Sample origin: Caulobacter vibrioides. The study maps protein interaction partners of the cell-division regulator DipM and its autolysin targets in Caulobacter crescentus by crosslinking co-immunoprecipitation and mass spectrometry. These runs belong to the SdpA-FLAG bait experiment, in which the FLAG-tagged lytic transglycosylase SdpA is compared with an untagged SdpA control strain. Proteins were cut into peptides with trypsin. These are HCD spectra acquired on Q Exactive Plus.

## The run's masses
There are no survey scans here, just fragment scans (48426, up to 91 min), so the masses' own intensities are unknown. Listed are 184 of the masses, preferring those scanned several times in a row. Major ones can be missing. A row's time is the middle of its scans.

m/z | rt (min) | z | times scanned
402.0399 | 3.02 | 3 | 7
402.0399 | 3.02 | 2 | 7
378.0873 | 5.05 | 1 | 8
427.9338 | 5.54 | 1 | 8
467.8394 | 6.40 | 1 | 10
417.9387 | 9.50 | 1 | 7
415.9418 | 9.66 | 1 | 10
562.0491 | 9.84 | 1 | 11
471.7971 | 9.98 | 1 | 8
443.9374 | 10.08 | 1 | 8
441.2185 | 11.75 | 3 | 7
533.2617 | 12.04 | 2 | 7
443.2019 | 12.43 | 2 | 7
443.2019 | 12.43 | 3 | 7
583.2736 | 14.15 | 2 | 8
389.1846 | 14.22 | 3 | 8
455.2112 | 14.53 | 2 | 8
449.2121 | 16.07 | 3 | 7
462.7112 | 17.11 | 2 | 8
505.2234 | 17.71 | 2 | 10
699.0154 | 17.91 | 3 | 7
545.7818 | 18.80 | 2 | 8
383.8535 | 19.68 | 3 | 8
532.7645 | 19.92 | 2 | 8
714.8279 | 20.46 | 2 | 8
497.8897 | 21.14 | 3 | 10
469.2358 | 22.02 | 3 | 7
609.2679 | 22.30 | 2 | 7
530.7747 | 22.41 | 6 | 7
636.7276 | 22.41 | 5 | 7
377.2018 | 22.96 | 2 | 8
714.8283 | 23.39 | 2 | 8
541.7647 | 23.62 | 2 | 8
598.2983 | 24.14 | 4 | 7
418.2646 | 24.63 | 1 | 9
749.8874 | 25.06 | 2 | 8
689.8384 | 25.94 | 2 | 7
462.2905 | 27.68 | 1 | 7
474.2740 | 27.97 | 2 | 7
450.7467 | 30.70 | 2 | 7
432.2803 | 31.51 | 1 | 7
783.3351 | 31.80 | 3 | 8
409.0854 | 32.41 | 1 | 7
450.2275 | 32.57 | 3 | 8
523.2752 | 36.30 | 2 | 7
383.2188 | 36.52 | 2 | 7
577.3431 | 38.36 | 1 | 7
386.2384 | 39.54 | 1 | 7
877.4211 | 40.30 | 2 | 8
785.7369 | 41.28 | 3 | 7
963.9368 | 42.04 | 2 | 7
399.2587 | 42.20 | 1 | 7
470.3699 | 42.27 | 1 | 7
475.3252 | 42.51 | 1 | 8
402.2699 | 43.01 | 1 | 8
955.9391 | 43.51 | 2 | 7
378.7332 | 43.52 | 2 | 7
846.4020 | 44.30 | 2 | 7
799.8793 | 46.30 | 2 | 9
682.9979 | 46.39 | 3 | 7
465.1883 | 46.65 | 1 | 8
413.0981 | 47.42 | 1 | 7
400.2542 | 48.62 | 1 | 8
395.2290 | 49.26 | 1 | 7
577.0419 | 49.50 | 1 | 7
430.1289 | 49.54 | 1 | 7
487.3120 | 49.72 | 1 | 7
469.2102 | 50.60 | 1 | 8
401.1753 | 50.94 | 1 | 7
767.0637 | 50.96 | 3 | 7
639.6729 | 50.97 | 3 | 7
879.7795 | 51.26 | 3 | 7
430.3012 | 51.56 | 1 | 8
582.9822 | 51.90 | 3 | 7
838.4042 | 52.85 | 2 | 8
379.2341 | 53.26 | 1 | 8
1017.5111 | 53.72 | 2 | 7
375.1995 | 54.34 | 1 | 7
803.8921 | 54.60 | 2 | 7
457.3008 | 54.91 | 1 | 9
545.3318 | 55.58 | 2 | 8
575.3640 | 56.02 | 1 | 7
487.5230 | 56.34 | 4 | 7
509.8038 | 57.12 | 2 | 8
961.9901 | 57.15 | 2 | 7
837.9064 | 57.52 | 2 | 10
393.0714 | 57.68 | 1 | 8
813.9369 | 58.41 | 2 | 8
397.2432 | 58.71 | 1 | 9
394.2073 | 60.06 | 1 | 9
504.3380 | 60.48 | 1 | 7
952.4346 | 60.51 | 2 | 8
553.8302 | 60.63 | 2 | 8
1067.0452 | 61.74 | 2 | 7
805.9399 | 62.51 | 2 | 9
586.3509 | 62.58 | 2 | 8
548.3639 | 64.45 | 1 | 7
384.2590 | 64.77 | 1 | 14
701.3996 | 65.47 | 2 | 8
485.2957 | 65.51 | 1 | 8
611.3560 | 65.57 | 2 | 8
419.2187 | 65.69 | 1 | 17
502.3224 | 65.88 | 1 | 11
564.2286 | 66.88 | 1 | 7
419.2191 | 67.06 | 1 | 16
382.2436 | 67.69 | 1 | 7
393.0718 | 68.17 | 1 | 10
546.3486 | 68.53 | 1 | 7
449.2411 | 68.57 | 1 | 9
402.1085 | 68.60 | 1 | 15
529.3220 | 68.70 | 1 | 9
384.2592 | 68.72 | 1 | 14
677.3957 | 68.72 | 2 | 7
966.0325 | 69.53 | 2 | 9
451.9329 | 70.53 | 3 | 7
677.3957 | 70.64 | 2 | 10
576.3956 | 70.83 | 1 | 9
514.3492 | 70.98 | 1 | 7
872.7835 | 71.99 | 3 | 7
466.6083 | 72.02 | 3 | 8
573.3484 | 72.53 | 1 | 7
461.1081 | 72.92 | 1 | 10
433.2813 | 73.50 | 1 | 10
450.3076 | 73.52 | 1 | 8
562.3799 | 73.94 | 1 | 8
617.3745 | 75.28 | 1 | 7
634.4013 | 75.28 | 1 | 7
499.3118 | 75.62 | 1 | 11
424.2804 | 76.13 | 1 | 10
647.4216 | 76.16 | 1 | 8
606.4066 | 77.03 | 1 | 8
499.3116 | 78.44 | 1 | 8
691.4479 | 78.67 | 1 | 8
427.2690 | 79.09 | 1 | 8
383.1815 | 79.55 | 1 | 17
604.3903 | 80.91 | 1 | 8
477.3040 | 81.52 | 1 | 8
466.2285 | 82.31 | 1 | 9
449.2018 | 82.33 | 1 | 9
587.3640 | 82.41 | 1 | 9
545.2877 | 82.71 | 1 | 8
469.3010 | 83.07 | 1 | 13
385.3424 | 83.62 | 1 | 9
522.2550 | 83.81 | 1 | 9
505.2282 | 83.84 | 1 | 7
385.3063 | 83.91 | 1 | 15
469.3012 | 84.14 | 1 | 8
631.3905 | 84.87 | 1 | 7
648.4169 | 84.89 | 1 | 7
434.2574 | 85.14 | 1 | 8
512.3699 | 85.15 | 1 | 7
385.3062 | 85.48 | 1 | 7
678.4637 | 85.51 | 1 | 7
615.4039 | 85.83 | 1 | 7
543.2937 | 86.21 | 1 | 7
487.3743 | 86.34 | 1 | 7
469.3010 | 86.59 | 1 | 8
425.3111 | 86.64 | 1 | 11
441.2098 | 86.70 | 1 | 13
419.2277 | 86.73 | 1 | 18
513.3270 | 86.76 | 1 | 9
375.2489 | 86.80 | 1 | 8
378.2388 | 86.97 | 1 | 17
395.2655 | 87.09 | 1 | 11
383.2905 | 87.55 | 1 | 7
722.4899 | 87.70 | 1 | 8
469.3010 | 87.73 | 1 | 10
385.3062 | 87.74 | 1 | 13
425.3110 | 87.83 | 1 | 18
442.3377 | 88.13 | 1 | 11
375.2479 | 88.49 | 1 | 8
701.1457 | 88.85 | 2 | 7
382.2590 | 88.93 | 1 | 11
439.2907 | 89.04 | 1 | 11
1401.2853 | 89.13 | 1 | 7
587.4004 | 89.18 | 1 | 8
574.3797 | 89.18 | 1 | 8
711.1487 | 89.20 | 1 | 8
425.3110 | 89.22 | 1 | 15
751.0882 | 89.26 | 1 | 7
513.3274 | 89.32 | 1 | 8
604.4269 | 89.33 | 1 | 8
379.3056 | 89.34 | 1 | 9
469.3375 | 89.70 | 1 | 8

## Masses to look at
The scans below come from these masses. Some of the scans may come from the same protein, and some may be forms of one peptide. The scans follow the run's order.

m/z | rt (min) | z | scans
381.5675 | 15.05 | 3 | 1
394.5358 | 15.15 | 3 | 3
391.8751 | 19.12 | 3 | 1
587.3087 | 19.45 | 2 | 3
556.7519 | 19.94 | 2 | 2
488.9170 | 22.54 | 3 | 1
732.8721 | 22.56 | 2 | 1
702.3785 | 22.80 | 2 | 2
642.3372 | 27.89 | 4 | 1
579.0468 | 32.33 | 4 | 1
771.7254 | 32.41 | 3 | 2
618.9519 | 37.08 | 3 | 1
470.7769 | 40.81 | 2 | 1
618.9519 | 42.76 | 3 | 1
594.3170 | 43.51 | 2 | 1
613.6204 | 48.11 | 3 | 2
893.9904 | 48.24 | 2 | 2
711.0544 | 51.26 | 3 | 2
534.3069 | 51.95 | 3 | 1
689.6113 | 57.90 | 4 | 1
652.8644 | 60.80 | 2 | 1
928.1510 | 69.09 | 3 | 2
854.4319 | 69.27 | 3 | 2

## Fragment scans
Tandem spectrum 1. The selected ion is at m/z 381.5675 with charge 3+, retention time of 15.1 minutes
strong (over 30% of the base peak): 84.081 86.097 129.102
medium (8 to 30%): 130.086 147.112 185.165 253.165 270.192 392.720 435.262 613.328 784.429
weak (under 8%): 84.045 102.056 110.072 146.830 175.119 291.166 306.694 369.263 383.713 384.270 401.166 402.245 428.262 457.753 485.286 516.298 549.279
Fragment matches:
- y1 +K, 147.112
- b2 +LR, 270.192
- b3 +V, 369.263
- b5^2 +KD, 306.694
- b7 +GD, 784.429
- b7^2, 392.720
- y1-H2O, 129.102
- y1-NH3, 130.086
- b2-NH3, 253.165
- b7-H2O^2, 383.713
- internal-RVK, 384.270
- internal-DGDL, 401.166
- immonium K-NH3, 84.081
- immonium L/I, 86.097
Best candidate: LRVKDGDLVK 0.99

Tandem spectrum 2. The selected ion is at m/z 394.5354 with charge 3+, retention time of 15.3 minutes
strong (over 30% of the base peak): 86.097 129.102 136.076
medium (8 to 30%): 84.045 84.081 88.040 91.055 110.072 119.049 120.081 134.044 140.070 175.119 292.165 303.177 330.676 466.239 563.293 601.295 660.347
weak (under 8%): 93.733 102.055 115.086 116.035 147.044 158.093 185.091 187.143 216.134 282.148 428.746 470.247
Fragment matches:
- y1 +R, 175.119
- y3 +GA, 303.177
- y4 +Y, 466.239
- y5 +P, 563.293
- y5^2, 282.148
- y6 +P, 660.347
- y6^2, 330.676
- y1-NH3, 158.093
- b5-H2O, 601.295
- a1, 102.055
- internal-YK, 292.165
- immonium E-H2O, 84.045
- immonium K-NH3, 84.081
- immonium Y, 136.076
Best candidate: ETYKPPYGAR 0.99

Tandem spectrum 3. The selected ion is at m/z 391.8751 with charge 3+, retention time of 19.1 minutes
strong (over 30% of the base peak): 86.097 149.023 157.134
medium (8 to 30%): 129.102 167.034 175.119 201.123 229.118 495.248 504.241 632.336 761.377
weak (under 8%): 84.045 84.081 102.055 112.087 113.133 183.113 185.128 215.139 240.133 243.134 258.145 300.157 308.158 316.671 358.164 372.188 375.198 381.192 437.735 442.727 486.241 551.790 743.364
Fragment matches:
- y1 +R, 175.119
- y3 +AE, 375.198
- y4 +E, 504.241
- y5 +K, 632.336
- y5^2, 316.671
- y6 +E, 761.377
- y6^2, 381.192
- y7^2 +L, 437.735
- y8^2 +D, 495.248
- y9^2 +I, 551.790
- b2 +AI, 185.128
- b3 +D, 300.157
- y5-NH3^2, 308.158
- y6-H2O, 743.364
- y6-H2O^2, 372.188
- y8-H2O^2, 486.241
- a2, 157.134
- internal-ID-CO, 201.123
- internal-LE-CO, 215.139
- internal-ID, 229.118
- internal-EK-H2O, 240.133
- internal-LE, 243.134
- internal-EK, 258.145
- immonium E-H2O, 84.045
- immonium K-NH3, 84.081
- immonium L/I, 86.097
- immonium E, 102.055
- immonium R-NH3, 112.087
Best candidate: AIDLEKEAER 0.99

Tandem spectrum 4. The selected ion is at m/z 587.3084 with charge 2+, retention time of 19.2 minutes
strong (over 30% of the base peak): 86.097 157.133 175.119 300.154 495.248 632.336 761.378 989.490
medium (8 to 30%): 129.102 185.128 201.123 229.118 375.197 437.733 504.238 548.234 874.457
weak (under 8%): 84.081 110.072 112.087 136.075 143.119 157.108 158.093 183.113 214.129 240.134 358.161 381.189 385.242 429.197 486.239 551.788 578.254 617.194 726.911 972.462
Same neutral mass as scan 3, in a different charge state and at about the same time. Recurring here: scan 3's y3, y4, y5, y6, y6^2, y7^2, y8^2 and y9^2.
Fragment matches:
- y1 +R, 175.119
- y3 +AE, 375.197
- y4 +E, 504.238
- y5 +K, 632.336
- y6 +E, 761.378
- y6^2, 381.189
- y7 +L, 874.457
- y7^2, 437.733
- y8 +D, 989.490
- y8^2, 495.248
- y9^2 +I, 551.788
- b2 +AI, 185.128
- b3 +D, 300.154
- y1-H2O, 157.108
- y1-NH3, 158.093
- y8-NH3, 972.462
- a2, 157.133
- internal-ID-CO, 201.123
- internal-ID, 229.118
- internal-DLE, 358.161
- immonium K-NH3, 84.081
- immonium L/I, 86.097
- immonium R-NH3, 112.087
Best candidate: AIDLEKEAER 0.99

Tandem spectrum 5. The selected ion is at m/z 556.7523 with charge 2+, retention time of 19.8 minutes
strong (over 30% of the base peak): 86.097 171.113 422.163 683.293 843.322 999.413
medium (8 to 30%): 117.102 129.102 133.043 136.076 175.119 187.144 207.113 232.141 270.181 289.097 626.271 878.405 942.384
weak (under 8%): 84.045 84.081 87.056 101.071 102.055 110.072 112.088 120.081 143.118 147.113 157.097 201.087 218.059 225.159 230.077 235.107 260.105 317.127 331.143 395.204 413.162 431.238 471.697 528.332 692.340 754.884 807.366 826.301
Fragment matches:
- y1 +R, 175.119
- y2 +G, 232.141
- y3 +Y, 395.204
- y5 +AC[Carbamidomethyl], 626.271
- y6 +G, 683.293
- y7 +C[Carbamidomethyl], 843.322
- y7^2, 422.163
- y8 +V, 942.384
- y8^2, 471.697
- y9 +G, 999.413
- b2 +IG, 171.113
- b3 +V, 270.181
- y7-NH3, 826.301
- a2, 143.118
- internal-GV-CO, 129.102
- internal-GV, 157.097
- internal-C[Carbamidomethyl]G, 218.059
- internal-VC[Carbamidomethyl], 260.105
- internal-C[Carbamidomethyl]GA, 289.097
- internal-GVC[Carbamidomethyl], 317.127
- immonium L/I, 86.097
- immonium R-NH3, 112.088
- immonium C(cam), 133.043
- immonium Y, 136.076
Best candidate: IGVC[Carbamidomethyl]GAC[Carbamidomethyl]YGR 0.99

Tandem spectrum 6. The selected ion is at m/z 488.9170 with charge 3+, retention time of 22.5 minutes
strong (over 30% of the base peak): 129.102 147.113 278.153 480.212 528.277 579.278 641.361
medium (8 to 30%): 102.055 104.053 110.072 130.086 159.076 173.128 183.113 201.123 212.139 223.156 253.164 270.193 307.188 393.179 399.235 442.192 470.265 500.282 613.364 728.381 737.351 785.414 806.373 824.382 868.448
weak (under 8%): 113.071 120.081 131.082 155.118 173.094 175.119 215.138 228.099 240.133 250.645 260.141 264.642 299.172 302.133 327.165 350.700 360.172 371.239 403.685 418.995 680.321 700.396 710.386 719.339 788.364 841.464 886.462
Fragment matches:
- y1 +K, 147.113
- y2 +M, 278.153
- y3 +D, 393.179
- y4 +S, 480.212
- y5 +V, 579.278
- y6 +T, 680.321
- y7 +G, 737.351
- y8 +S, 824.382
- b2 +LR, 270.193
- b3 +E, 399.235
- b4 +E, 528.277
- b4^2, 264.642
- b5 +L, 641.361
- b7 +SG, 785.414
- b8 +T, 886.462
- y1-H2O, 129.102
- y1-NH3, 130.086
- y2-H2O, 260.141
- y7-H2O, 719.339
- y7-H2O^2, 360.172
- y8-H2O, 806.373
- y8-H2O^2, 403.685
- b2-NH3, 253.164
- b6-H2O, 710.386
- b8-H2O, 868.448
- a3, 371.239
- a4, 500.282
- a5, 613.364
- internal-GT-CO, 131.082
- internal-GT, 159.076
- internal-LS-CO, 173.128
- internal-LS-H2O, 183.113
- internal-LS, 201.123
- internal-VSD, 302.133
- immonium E, 102.055
- immonium M, 104.053
Best candidate: LREELSGTVSDMK 0.99

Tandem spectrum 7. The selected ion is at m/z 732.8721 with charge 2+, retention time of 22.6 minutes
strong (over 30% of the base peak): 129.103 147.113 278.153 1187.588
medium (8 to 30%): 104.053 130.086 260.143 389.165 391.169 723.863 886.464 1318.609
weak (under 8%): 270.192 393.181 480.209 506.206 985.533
The same neutral mass as scan 6, at another charge and at about the same time. Recurring here: that scan's b2, b8, y1, y2, y3 and y4.
Fragment matches:
- y1 +K, 147.113
- y2 +M, 278.153
- y3 +D, 393.181
- y4 +S, 480.209
- b2 +LR, 270.192
- b8, 886.464
- b9 +V, 985.533
- b11 +SD, 1187.588
- y1-H2O, 129.103
- y1-NH3, 130.086
- y2-H2O, 260.143
- parent-H2O^2, 723.863
- immonium M, 104.053
Best candidate: LREELSGTVSDMK 0.99

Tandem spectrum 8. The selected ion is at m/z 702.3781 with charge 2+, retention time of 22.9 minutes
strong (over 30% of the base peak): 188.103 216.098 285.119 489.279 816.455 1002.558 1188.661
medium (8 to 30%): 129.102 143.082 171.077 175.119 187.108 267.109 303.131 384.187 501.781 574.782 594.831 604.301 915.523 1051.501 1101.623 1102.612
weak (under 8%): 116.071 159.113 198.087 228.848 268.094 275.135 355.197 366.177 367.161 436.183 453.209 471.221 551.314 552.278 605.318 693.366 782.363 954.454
Fragment matches:
- y1 +R, 175.119
- y4 +GKE, 489.279
- y5 +D, 604.301
- y7 +LV, 816.455
- y8 +V, 915.523
- y9 +S, 1002.558
- y9^2, 501.781
- y10 +V, 1101.623
- y10^2, 551.314
- y11 +S, 1188.661
- y11^2, 594.831
- b2 +NT, 216.098
- b3 +S, 303.131
- b2-H2O, 198.087
- b3-H2O, 285.119
- b4-H2O, 384.187
- b5-H2O, 471.221
- a2, 188.103
- a3, 275.135
- parent-H2O^2, 693.366
- internal-SV-CO, 159.113
- internal-SV, 187.108
Best candidate: NTSVSVLVDGKER 0.99

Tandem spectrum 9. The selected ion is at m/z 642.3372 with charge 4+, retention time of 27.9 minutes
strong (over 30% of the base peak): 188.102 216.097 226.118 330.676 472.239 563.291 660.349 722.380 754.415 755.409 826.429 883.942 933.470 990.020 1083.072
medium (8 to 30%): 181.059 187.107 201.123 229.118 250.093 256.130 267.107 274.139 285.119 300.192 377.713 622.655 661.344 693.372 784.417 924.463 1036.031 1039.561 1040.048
Compared with scan 2, this peptide measures about 1384.74 Da heavier. The peaks in common include scan 2's y5, y6 and y6^2.
Fragment matches:
- y5, 563.291
- y6 +P, 660.349
- y6^2, 330.676
- y14^2, 826.429
- y15^2 +D, 883.942
- y16^2 +V, 933.470
- y16^3, 622.655
- y17^2 +L, 990.020
- y18^2 +V, 1039.561
- y19^2 +S, 1083.072
- y19^3, 722.380
- y20^3 +V, 755.409
- y21^3 +S, 784.417
- b2 +NT, 216.097
- b13^2, 693.372
- y16-H2O^2, 924.463
- b3-H2O, 285.119
- a2, 188.102
- internal-SV, 187.107
- internal-SVS-H2O, 256.130
- internal-SVS, 274.139
- internal-SVL, 300.192
Best candidate: NTSVSVLVDGKERETYKPPYGAR 0.99

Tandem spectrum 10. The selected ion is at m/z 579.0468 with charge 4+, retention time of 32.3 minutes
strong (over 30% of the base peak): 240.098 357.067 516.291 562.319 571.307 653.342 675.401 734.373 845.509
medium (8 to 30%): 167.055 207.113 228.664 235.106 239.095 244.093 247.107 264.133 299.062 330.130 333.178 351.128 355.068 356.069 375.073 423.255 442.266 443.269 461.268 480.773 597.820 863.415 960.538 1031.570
Fragment matches:
- y3 +GEK, 333.178
- y4 +K, 461.268
- y5 +T, 562.319
- y6 +I, 675.401
- y8 +GL, 845.509
- y8^2, 423.255
- y9 +D, 960.538
- y9^2, 480.773
- y10 +A, 1031.570
- y10^2, 516.291
- y11^2 +Y, 597.820
- b4, 442.266
- b5 +E, 571.307
- b6 +Y, 734.373
- b7 +E, 863.415
- y12-NH3^2, 653.342
- internal-YA-CO, 207.113
- internal-YA, 235.106
- internal-ADG, 244.093
- internal-AEE, 330.130
Best candidate: KLAEEYEQQYADGLITKGEK 0.99

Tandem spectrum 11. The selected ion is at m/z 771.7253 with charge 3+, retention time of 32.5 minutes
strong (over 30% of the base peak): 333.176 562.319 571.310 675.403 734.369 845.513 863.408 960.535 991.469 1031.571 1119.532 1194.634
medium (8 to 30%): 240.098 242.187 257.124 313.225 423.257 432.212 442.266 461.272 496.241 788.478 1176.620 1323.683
The same neutral mass as scan 10, at another charge and at about the same time. The peaks in common include that scan's y3, y4, y5, y6, y8, y8^2, y9 and y10.
Fragment matches:
- y3 +GEK, 333.176
- y4 +K, 461.272
- y5 +T, 562.319
- y6 +I, 675.403
- y7 +L, 788.478
- y8 +G, 845.513
- y8^2, 423.257
- y9 +D, 960.535
- y10 +A, 1031.571
- y11 +Y, 1194.634
- b2 +KL, 242.187
- b3 +A, 313.225
- b4 +E, 442.266
- b5 +E, 571.310
- b6 +Y, 734.369
- b7 +E, 863.408
- b7^2, 432.212
- b8 +Q, 991.469
- b8^2, 496.241
- b9 +Q, 1119.532
- y11-H2O, 1176.620
- internal-QQ, 257.124
Best candidate: KLAEEYEQQYADGLITKGEK 0.99

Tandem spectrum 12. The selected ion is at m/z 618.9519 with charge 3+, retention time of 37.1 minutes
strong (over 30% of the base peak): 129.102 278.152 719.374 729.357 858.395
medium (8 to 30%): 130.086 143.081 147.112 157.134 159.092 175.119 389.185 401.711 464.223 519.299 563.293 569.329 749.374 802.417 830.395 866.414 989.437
Fragment matches:
- y1 +K, 147.112
- y2 +M, 278.152
- y4 +LQ, 519.299
- y6 +AE, 719.374
- y7 +M[Oxidation], 866.414
- b7, 729.357
- b8 +E, 858.395
- b9 +M, 989.437
- y1-H2O, 129.102
- y1-NH3, 130.086
- y3-NH3, 389.185
- y7-CH4SO, 802.417
- a8, 830.395
Best candidate: ATDRVADEMM[Oxidation]AELQMK 0.90

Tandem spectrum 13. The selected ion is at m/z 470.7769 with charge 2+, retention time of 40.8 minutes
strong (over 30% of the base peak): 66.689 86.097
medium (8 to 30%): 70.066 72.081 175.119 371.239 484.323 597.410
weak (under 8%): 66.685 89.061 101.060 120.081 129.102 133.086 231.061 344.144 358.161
Fragment matches:
- y1 +R, 175.119
- y3 +PV, 371.239
- y4 +I, 484.323
- y5 +I, 597.410
- b2 +DD, 231.061
- b3 +I, 344.144
- immonium P, 70.066
- immonium V, 72.081
- immonium L/I, 86.097
Best candidate: DDIIIPVR 0.99

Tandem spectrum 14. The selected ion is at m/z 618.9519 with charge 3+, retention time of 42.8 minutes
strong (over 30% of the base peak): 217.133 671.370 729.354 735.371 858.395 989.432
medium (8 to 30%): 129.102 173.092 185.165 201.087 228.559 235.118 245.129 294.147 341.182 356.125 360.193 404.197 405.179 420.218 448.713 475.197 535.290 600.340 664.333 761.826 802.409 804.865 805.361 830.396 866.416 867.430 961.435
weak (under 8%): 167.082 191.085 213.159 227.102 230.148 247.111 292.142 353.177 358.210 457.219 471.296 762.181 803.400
The same precursor as scan 12, but 6 min later. A modification may sit on another residue here, which would move the fragments between the two sites. The peaks in common include that scan's b7, b8, b9 and y7.
Fragment matches:
- y2 +M[Oxidation]K, 294.147
- y4 +LQ, 535.290
- y5 +E, 664.333
- y6 +A, 735.371
- y7 +M, 866.416
- b2 +AT, 173.092
- b7, 729.354
- b8 +E, 858.395
- b9 +M, 989.432
- y1-H2O, 129.102
- y2-CH4SO, 230.148
- y3-CH4SO, 358.210
- y3-H2O, 404.197
- y3-NH3, 405.179
- y4-CH4SO, 471.296
- y6-CH4SO, 671.370
- y7-CH4SO, 802.409
- a8, 830.396
- a9, 961.435
- internal-AE, 201.087
Best candidate: ATDRVADEMMAELQM[Oxidation]K 0.99

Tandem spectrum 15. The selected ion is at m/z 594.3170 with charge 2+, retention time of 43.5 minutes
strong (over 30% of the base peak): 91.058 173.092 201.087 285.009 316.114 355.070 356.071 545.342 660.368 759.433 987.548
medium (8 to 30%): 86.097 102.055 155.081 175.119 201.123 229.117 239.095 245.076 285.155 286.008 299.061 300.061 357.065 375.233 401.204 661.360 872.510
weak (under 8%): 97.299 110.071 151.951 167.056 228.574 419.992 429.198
Fragment matches:
- y1 +R, 175.119
- y3 +SI, 375.233
- y5 +GL, 545.342
- y6 +D, 660.368
- y7 +V, 759.433
- y9 +DL, 987.548
- b2 +AE, 201.087
- b3 +D, 316.114
- b4 +L, 429.198
- a2, 173.092
- a4, 401.204
- internal-LS, 201.123
- internal-DL, 229.117
- internal-ED, 245.076
- immonium L/I, 86.097
- immonium E, 102.055
Best candidate: AEDLVDGLSIR 0.99

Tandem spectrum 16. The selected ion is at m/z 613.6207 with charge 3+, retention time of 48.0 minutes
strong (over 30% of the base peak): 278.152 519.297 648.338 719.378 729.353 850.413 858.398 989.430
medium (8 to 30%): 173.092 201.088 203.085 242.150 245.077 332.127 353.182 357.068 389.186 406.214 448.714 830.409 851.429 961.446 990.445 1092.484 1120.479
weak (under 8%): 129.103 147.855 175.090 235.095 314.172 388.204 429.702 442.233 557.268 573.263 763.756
Compared with scan 12, the neutral mass is about 15.99 Da lighter. Recurring here: scan 12's b7, b8, b9, y2, y4 and y6. Moved by the same mass: that scan's y7 to 850.413.
Fragment matches:
- y2 +MK, 278.152
- y3 +Q, 406.214
- y4 +L, 519.297
- y5 +E, 648.338
- y6 +A, 719.378
- y7 +M, 850.413
- b2 +AT, 173.092
- b7, 729.353
- b8 +E, 858.398
- b8^2, 429.702
- b9 +M, 989.430
- b10 +M, 1120.479
- y1-H2O, 129.103
- y3-H2O, 388.204
- y3-NH3, 389.186
- y9-H2O, 1092.484
- a9, 961.446
- internal-MA-CO, 175.090
- internal-AE, 201.088
- internal-MA, 203.085
- internal-LQ, 242.150
- internal-DE, 245.077
- internal-AEL, 314.172
- internal-MAE, 332.127
- internal-AELQ, 442.233
Best candidate: ATDRVADEMMAELQMK 0.99

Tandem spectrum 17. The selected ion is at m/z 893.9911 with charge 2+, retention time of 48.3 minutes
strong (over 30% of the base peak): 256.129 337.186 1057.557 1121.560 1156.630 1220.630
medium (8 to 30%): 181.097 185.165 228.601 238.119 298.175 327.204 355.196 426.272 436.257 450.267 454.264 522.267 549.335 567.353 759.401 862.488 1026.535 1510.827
Fragment matches:
- y4, 522.267
- y8, 862.488
- y11 +GSD, 1121.560
- y12 +V, 1220.630
- y15^2 +PTV, 759.401
- b6, 567.353
- y11-CH4SO, 1057.557
- y12-CH4SO, 1156.630
- y16-CH4SO, 1510.827
- b5-H2O, 450.267
- b6-H2O, 549.335
- a2, 185.165
- internal-GPT-H2O, 238.119
- internal-GPT, 256.129
- internal-PTV, 298.175
- internal-GPTV, 355.196
- internal-PTVVG, 454.264
Best candidate: VIGPTVVGSDGALVIM[Oxidation]SR 0.90

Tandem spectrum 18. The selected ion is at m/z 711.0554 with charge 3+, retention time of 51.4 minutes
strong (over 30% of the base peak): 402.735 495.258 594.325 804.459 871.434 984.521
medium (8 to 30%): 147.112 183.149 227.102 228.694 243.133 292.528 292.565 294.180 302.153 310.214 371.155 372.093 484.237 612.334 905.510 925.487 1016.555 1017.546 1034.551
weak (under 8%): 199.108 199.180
Fragment matches:
- y1 +K, 147.112
- y2 +F, 294.180
- y4 +SN, 495.258
- y5 +V, 594.325
- y7 +PI, 804.459
- y7^2, 402.735
- y8 +T, 905.510
- y9 +E, 1034.551
- b3 +GLM, 302.153
- b9, 871.434
- b10 +I, 984.521
- internal-TP, 199.108
- internal-EI, 243.133
- internal-PIV, 310.214
- internal-PSGE, 371.155
- internal-PSGEI, 484.237
Best candidate: GLMAKPSGEIIETPIVSNFK 0.99

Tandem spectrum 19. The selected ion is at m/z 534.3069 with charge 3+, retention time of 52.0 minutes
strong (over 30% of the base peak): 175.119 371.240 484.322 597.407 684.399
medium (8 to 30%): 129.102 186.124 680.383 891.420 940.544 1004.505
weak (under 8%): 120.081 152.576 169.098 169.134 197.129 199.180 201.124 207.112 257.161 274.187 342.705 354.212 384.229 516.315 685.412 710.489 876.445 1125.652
Against scan 13, this peptide measures about 660.36 Da heavier. Shared peaks include that scan's y1, y3, y4 and y5. Shifted by that mass: scan 13's b2 to 891.420 (b9 here), b3 to 1004.505 (b10 here).
Fragment matches:
- y1 +R, 175.119
- y2 +V, 274.187
- y3 +P, 371.240
- y3^2, 186.124
- y4 +I, 484.322
- y5 +I, 597.407
- y6 +I, 710.489
- y8 +DD, 940.544
- y10 +GK, 1125.652
- y12^2 +SF, 680.383
- b9, 891.420
- b10 +I, 1004.505
- y2-NH3, 257.161
- y3-NH3, 354.212
- internal-PV-CO, 169.134
- internal-PV, 197.129
- internal-IS, 201.124
- immonium F, 120.081
Best candidate: AGISFGKDDIIIPVR 0.99

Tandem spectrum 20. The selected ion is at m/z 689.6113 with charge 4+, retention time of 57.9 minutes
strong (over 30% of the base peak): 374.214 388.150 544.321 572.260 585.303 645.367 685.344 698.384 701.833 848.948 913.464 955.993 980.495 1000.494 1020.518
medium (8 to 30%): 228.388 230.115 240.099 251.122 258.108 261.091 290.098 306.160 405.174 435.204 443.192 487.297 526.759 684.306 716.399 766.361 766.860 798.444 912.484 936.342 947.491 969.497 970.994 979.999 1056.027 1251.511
Fragment matches:
- y3 +AQR, 374.214
- y4 +I, 487.297
- y5 +G, 544.321
- y6 +T, 645.367
- y7 +A, 716.399
- y18^2, 979.999
- b5, 585.303
- b6 +L, 698.384
- b8 +VD, 912.484
- b9 +G, 969.497
- b15^2, 848.948
- b17^2 +VD, 955.993
- b18^2 +E, 1020.518
- b19^2 +A, 1056.027
- y17-H2O^2, 913.464
- y18-H2O^2, 970.994
- b17-NH3^2, 947.491
- internal-ATG, 230.115
Best candidate: IRAEDLVDGLSIREEVDEATGIAQR 0.99

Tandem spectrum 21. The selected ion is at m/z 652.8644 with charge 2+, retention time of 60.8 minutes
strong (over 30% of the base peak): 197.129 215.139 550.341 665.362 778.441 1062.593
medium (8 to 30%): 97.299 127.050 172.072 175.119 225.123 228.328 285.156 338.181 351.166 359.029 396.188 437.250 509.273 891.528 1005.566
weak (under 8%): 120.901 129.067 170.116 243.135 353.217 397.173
Fragment matches:
- y1 +R, 175.119
- y2 +Y, 338.181
- y3 +V, 437.250
- y4 +I, 550.341
- y5 +D, 665.362
- y6 +I, 778.441
- y7 +L, 891.528
- y8 +N, 1005.566
- y9 +G, 1062.593
- b2 +EI, 243.135
- b2-H2O, 225.123
- b4-H2O, 396.188
- b4-NH3, 397.173
- b5-H2O, 509.273
- a2, 215.139
- internal-GN, 172.072
- internal-IGN, 285.156
Best candidate: EIGNLIDIVYR 0.99

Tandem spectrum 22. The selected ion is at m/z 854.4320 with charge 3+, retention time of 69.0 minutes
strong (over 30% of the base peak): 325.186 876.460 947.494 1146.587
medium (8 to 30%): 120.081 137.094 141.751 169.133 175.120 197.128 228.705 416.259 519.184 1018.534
Fragment matches:
- y1 +R, 175.120
- y3 +QI, 416.259
- y7, 876.460
- y8 +A, 947.494
- y9 +A, 1018.534
- y10 +Q, 1146.587
- b4, 519.184
- internal-PV-CO, 169.133
- internal-PV, 197.128
- internal-PVQ, 325.186
- immonium F, 120.081
Best candidate: M[Oxidation]NQEVLNIFNPVQAAPTFDQIR 0.90

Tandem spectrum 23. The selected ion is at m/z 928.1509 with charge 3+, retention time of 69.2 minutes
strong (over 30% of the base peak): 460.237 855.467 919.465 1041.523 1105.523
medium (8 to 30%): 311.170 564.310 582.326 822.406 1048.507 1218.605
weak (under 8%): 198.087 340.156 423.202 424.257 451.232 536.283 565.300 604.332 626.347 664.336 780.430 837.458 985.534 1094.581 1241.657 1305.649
Fragment matches:
- y3 +TM[Oxidation]R, 423.202
- y4 +L, 536.283
- y5 +Q, 664.336
- y7 +GT, 822.406
- y8 +P, 919.465
- y8^2, 460.237
- y9 +E, 1048.507
- y10 +G, 1105.523
- y11 +I, 1218.605
- y12 +S, 1305.649
- b6, 582.326
- b12, 1094.581
- y8-CH4SO, 855.467
- y10-CH4SO, 1041.523
- b5-H2O, 451.232
- b6-H2O, 564.310
- b6-NH3, 565.300
- internal-PVN, 311.170
- internal-PVNI, 424.257
Best candidate: GTPVNIGEAVGVIAAQSIGEPGTQLTM[Oxidation]R 0.90

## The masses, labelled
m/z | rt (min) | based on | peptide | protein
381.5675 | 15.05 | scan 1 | LRVKDGDLVK | rpoC
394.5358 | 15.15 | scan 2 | ETYKPPYGAR | rpoC
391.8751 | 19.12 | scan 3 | AIDLEKEAER | rpoC
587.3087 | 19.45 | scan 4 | AIDLEKEAER | rpoC
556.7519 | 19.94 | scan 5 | IGVC[Carbamidomethyl]GAC[Carbamidomethyl]YGR | rpoC
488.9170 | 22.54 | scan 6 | LREELSGTVSDMK | rpoC
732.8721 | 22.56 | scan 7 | LREELSGTVSDMK | rpoC
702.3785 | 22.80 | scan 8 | NTSVSVLVDGKER | rpoC
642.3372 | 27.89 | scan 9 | NTSVSVLVDGKERETYKPPYGAR | rpoC
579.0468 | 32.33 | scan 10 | KLAEEYEQQYADGLITKGEK | rpoC
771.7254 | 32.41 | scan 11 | KLAEEYEQQYADGLITKGEK | rpoC
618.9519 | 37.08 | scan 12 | ATDRVADEMM[Oxidation]AELQMK | rpoC
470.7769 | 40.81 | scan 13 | DDIIIPVR | rpoC
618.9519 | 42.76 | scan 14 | ATDRVADEMMAELQM[Oxidation]K | rpoC
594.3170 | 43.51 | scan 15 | AEDLVDGLSIR | rpoC
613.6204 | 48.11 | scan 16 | ATDRVADEMMAELQMK | rpoC
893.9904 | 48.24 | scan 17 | VIGPTVVGSDGALVIM[Oxidation]SR | rpoC
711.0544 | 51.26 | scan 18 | GLMAKPSGEIIETPIVSNFK | rpoC
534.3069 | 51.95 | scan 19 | AGISFGKDDIIIPVR | rpoC
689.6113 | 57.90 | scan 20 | IRAEDLVDGLSIREEVDEATGIAQR | rpoC
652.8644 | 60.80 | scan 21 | EIGNLIDIVYR | rpoC
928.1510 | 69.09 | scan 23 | GTPVNIGEAVGVIAAQSIGEPGTQLTM[Oxidation]R | rpoC
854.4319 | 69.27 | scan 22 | M[Oxidation]NQEVLNIFNPVQAAPTFDQIR | rpoC

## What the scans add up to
- Scans 1, 2, 3, 4, 5, 6, 7, 8, 9, 10, 11, 12, 13, 14, 15, 16, 17, 18, 19, 20, 21, 22 and 23: 18 peptides of DNA-directed RNA polymerase subunit beta' (rpoC, Q9AAU1). These scans cover residues 1-22, 193-215, 600-610, 635-649, 659-678, 689-704, 741-760, 888-897, 902-929, 955-1005 and 1028-1052 of its 1396 residues.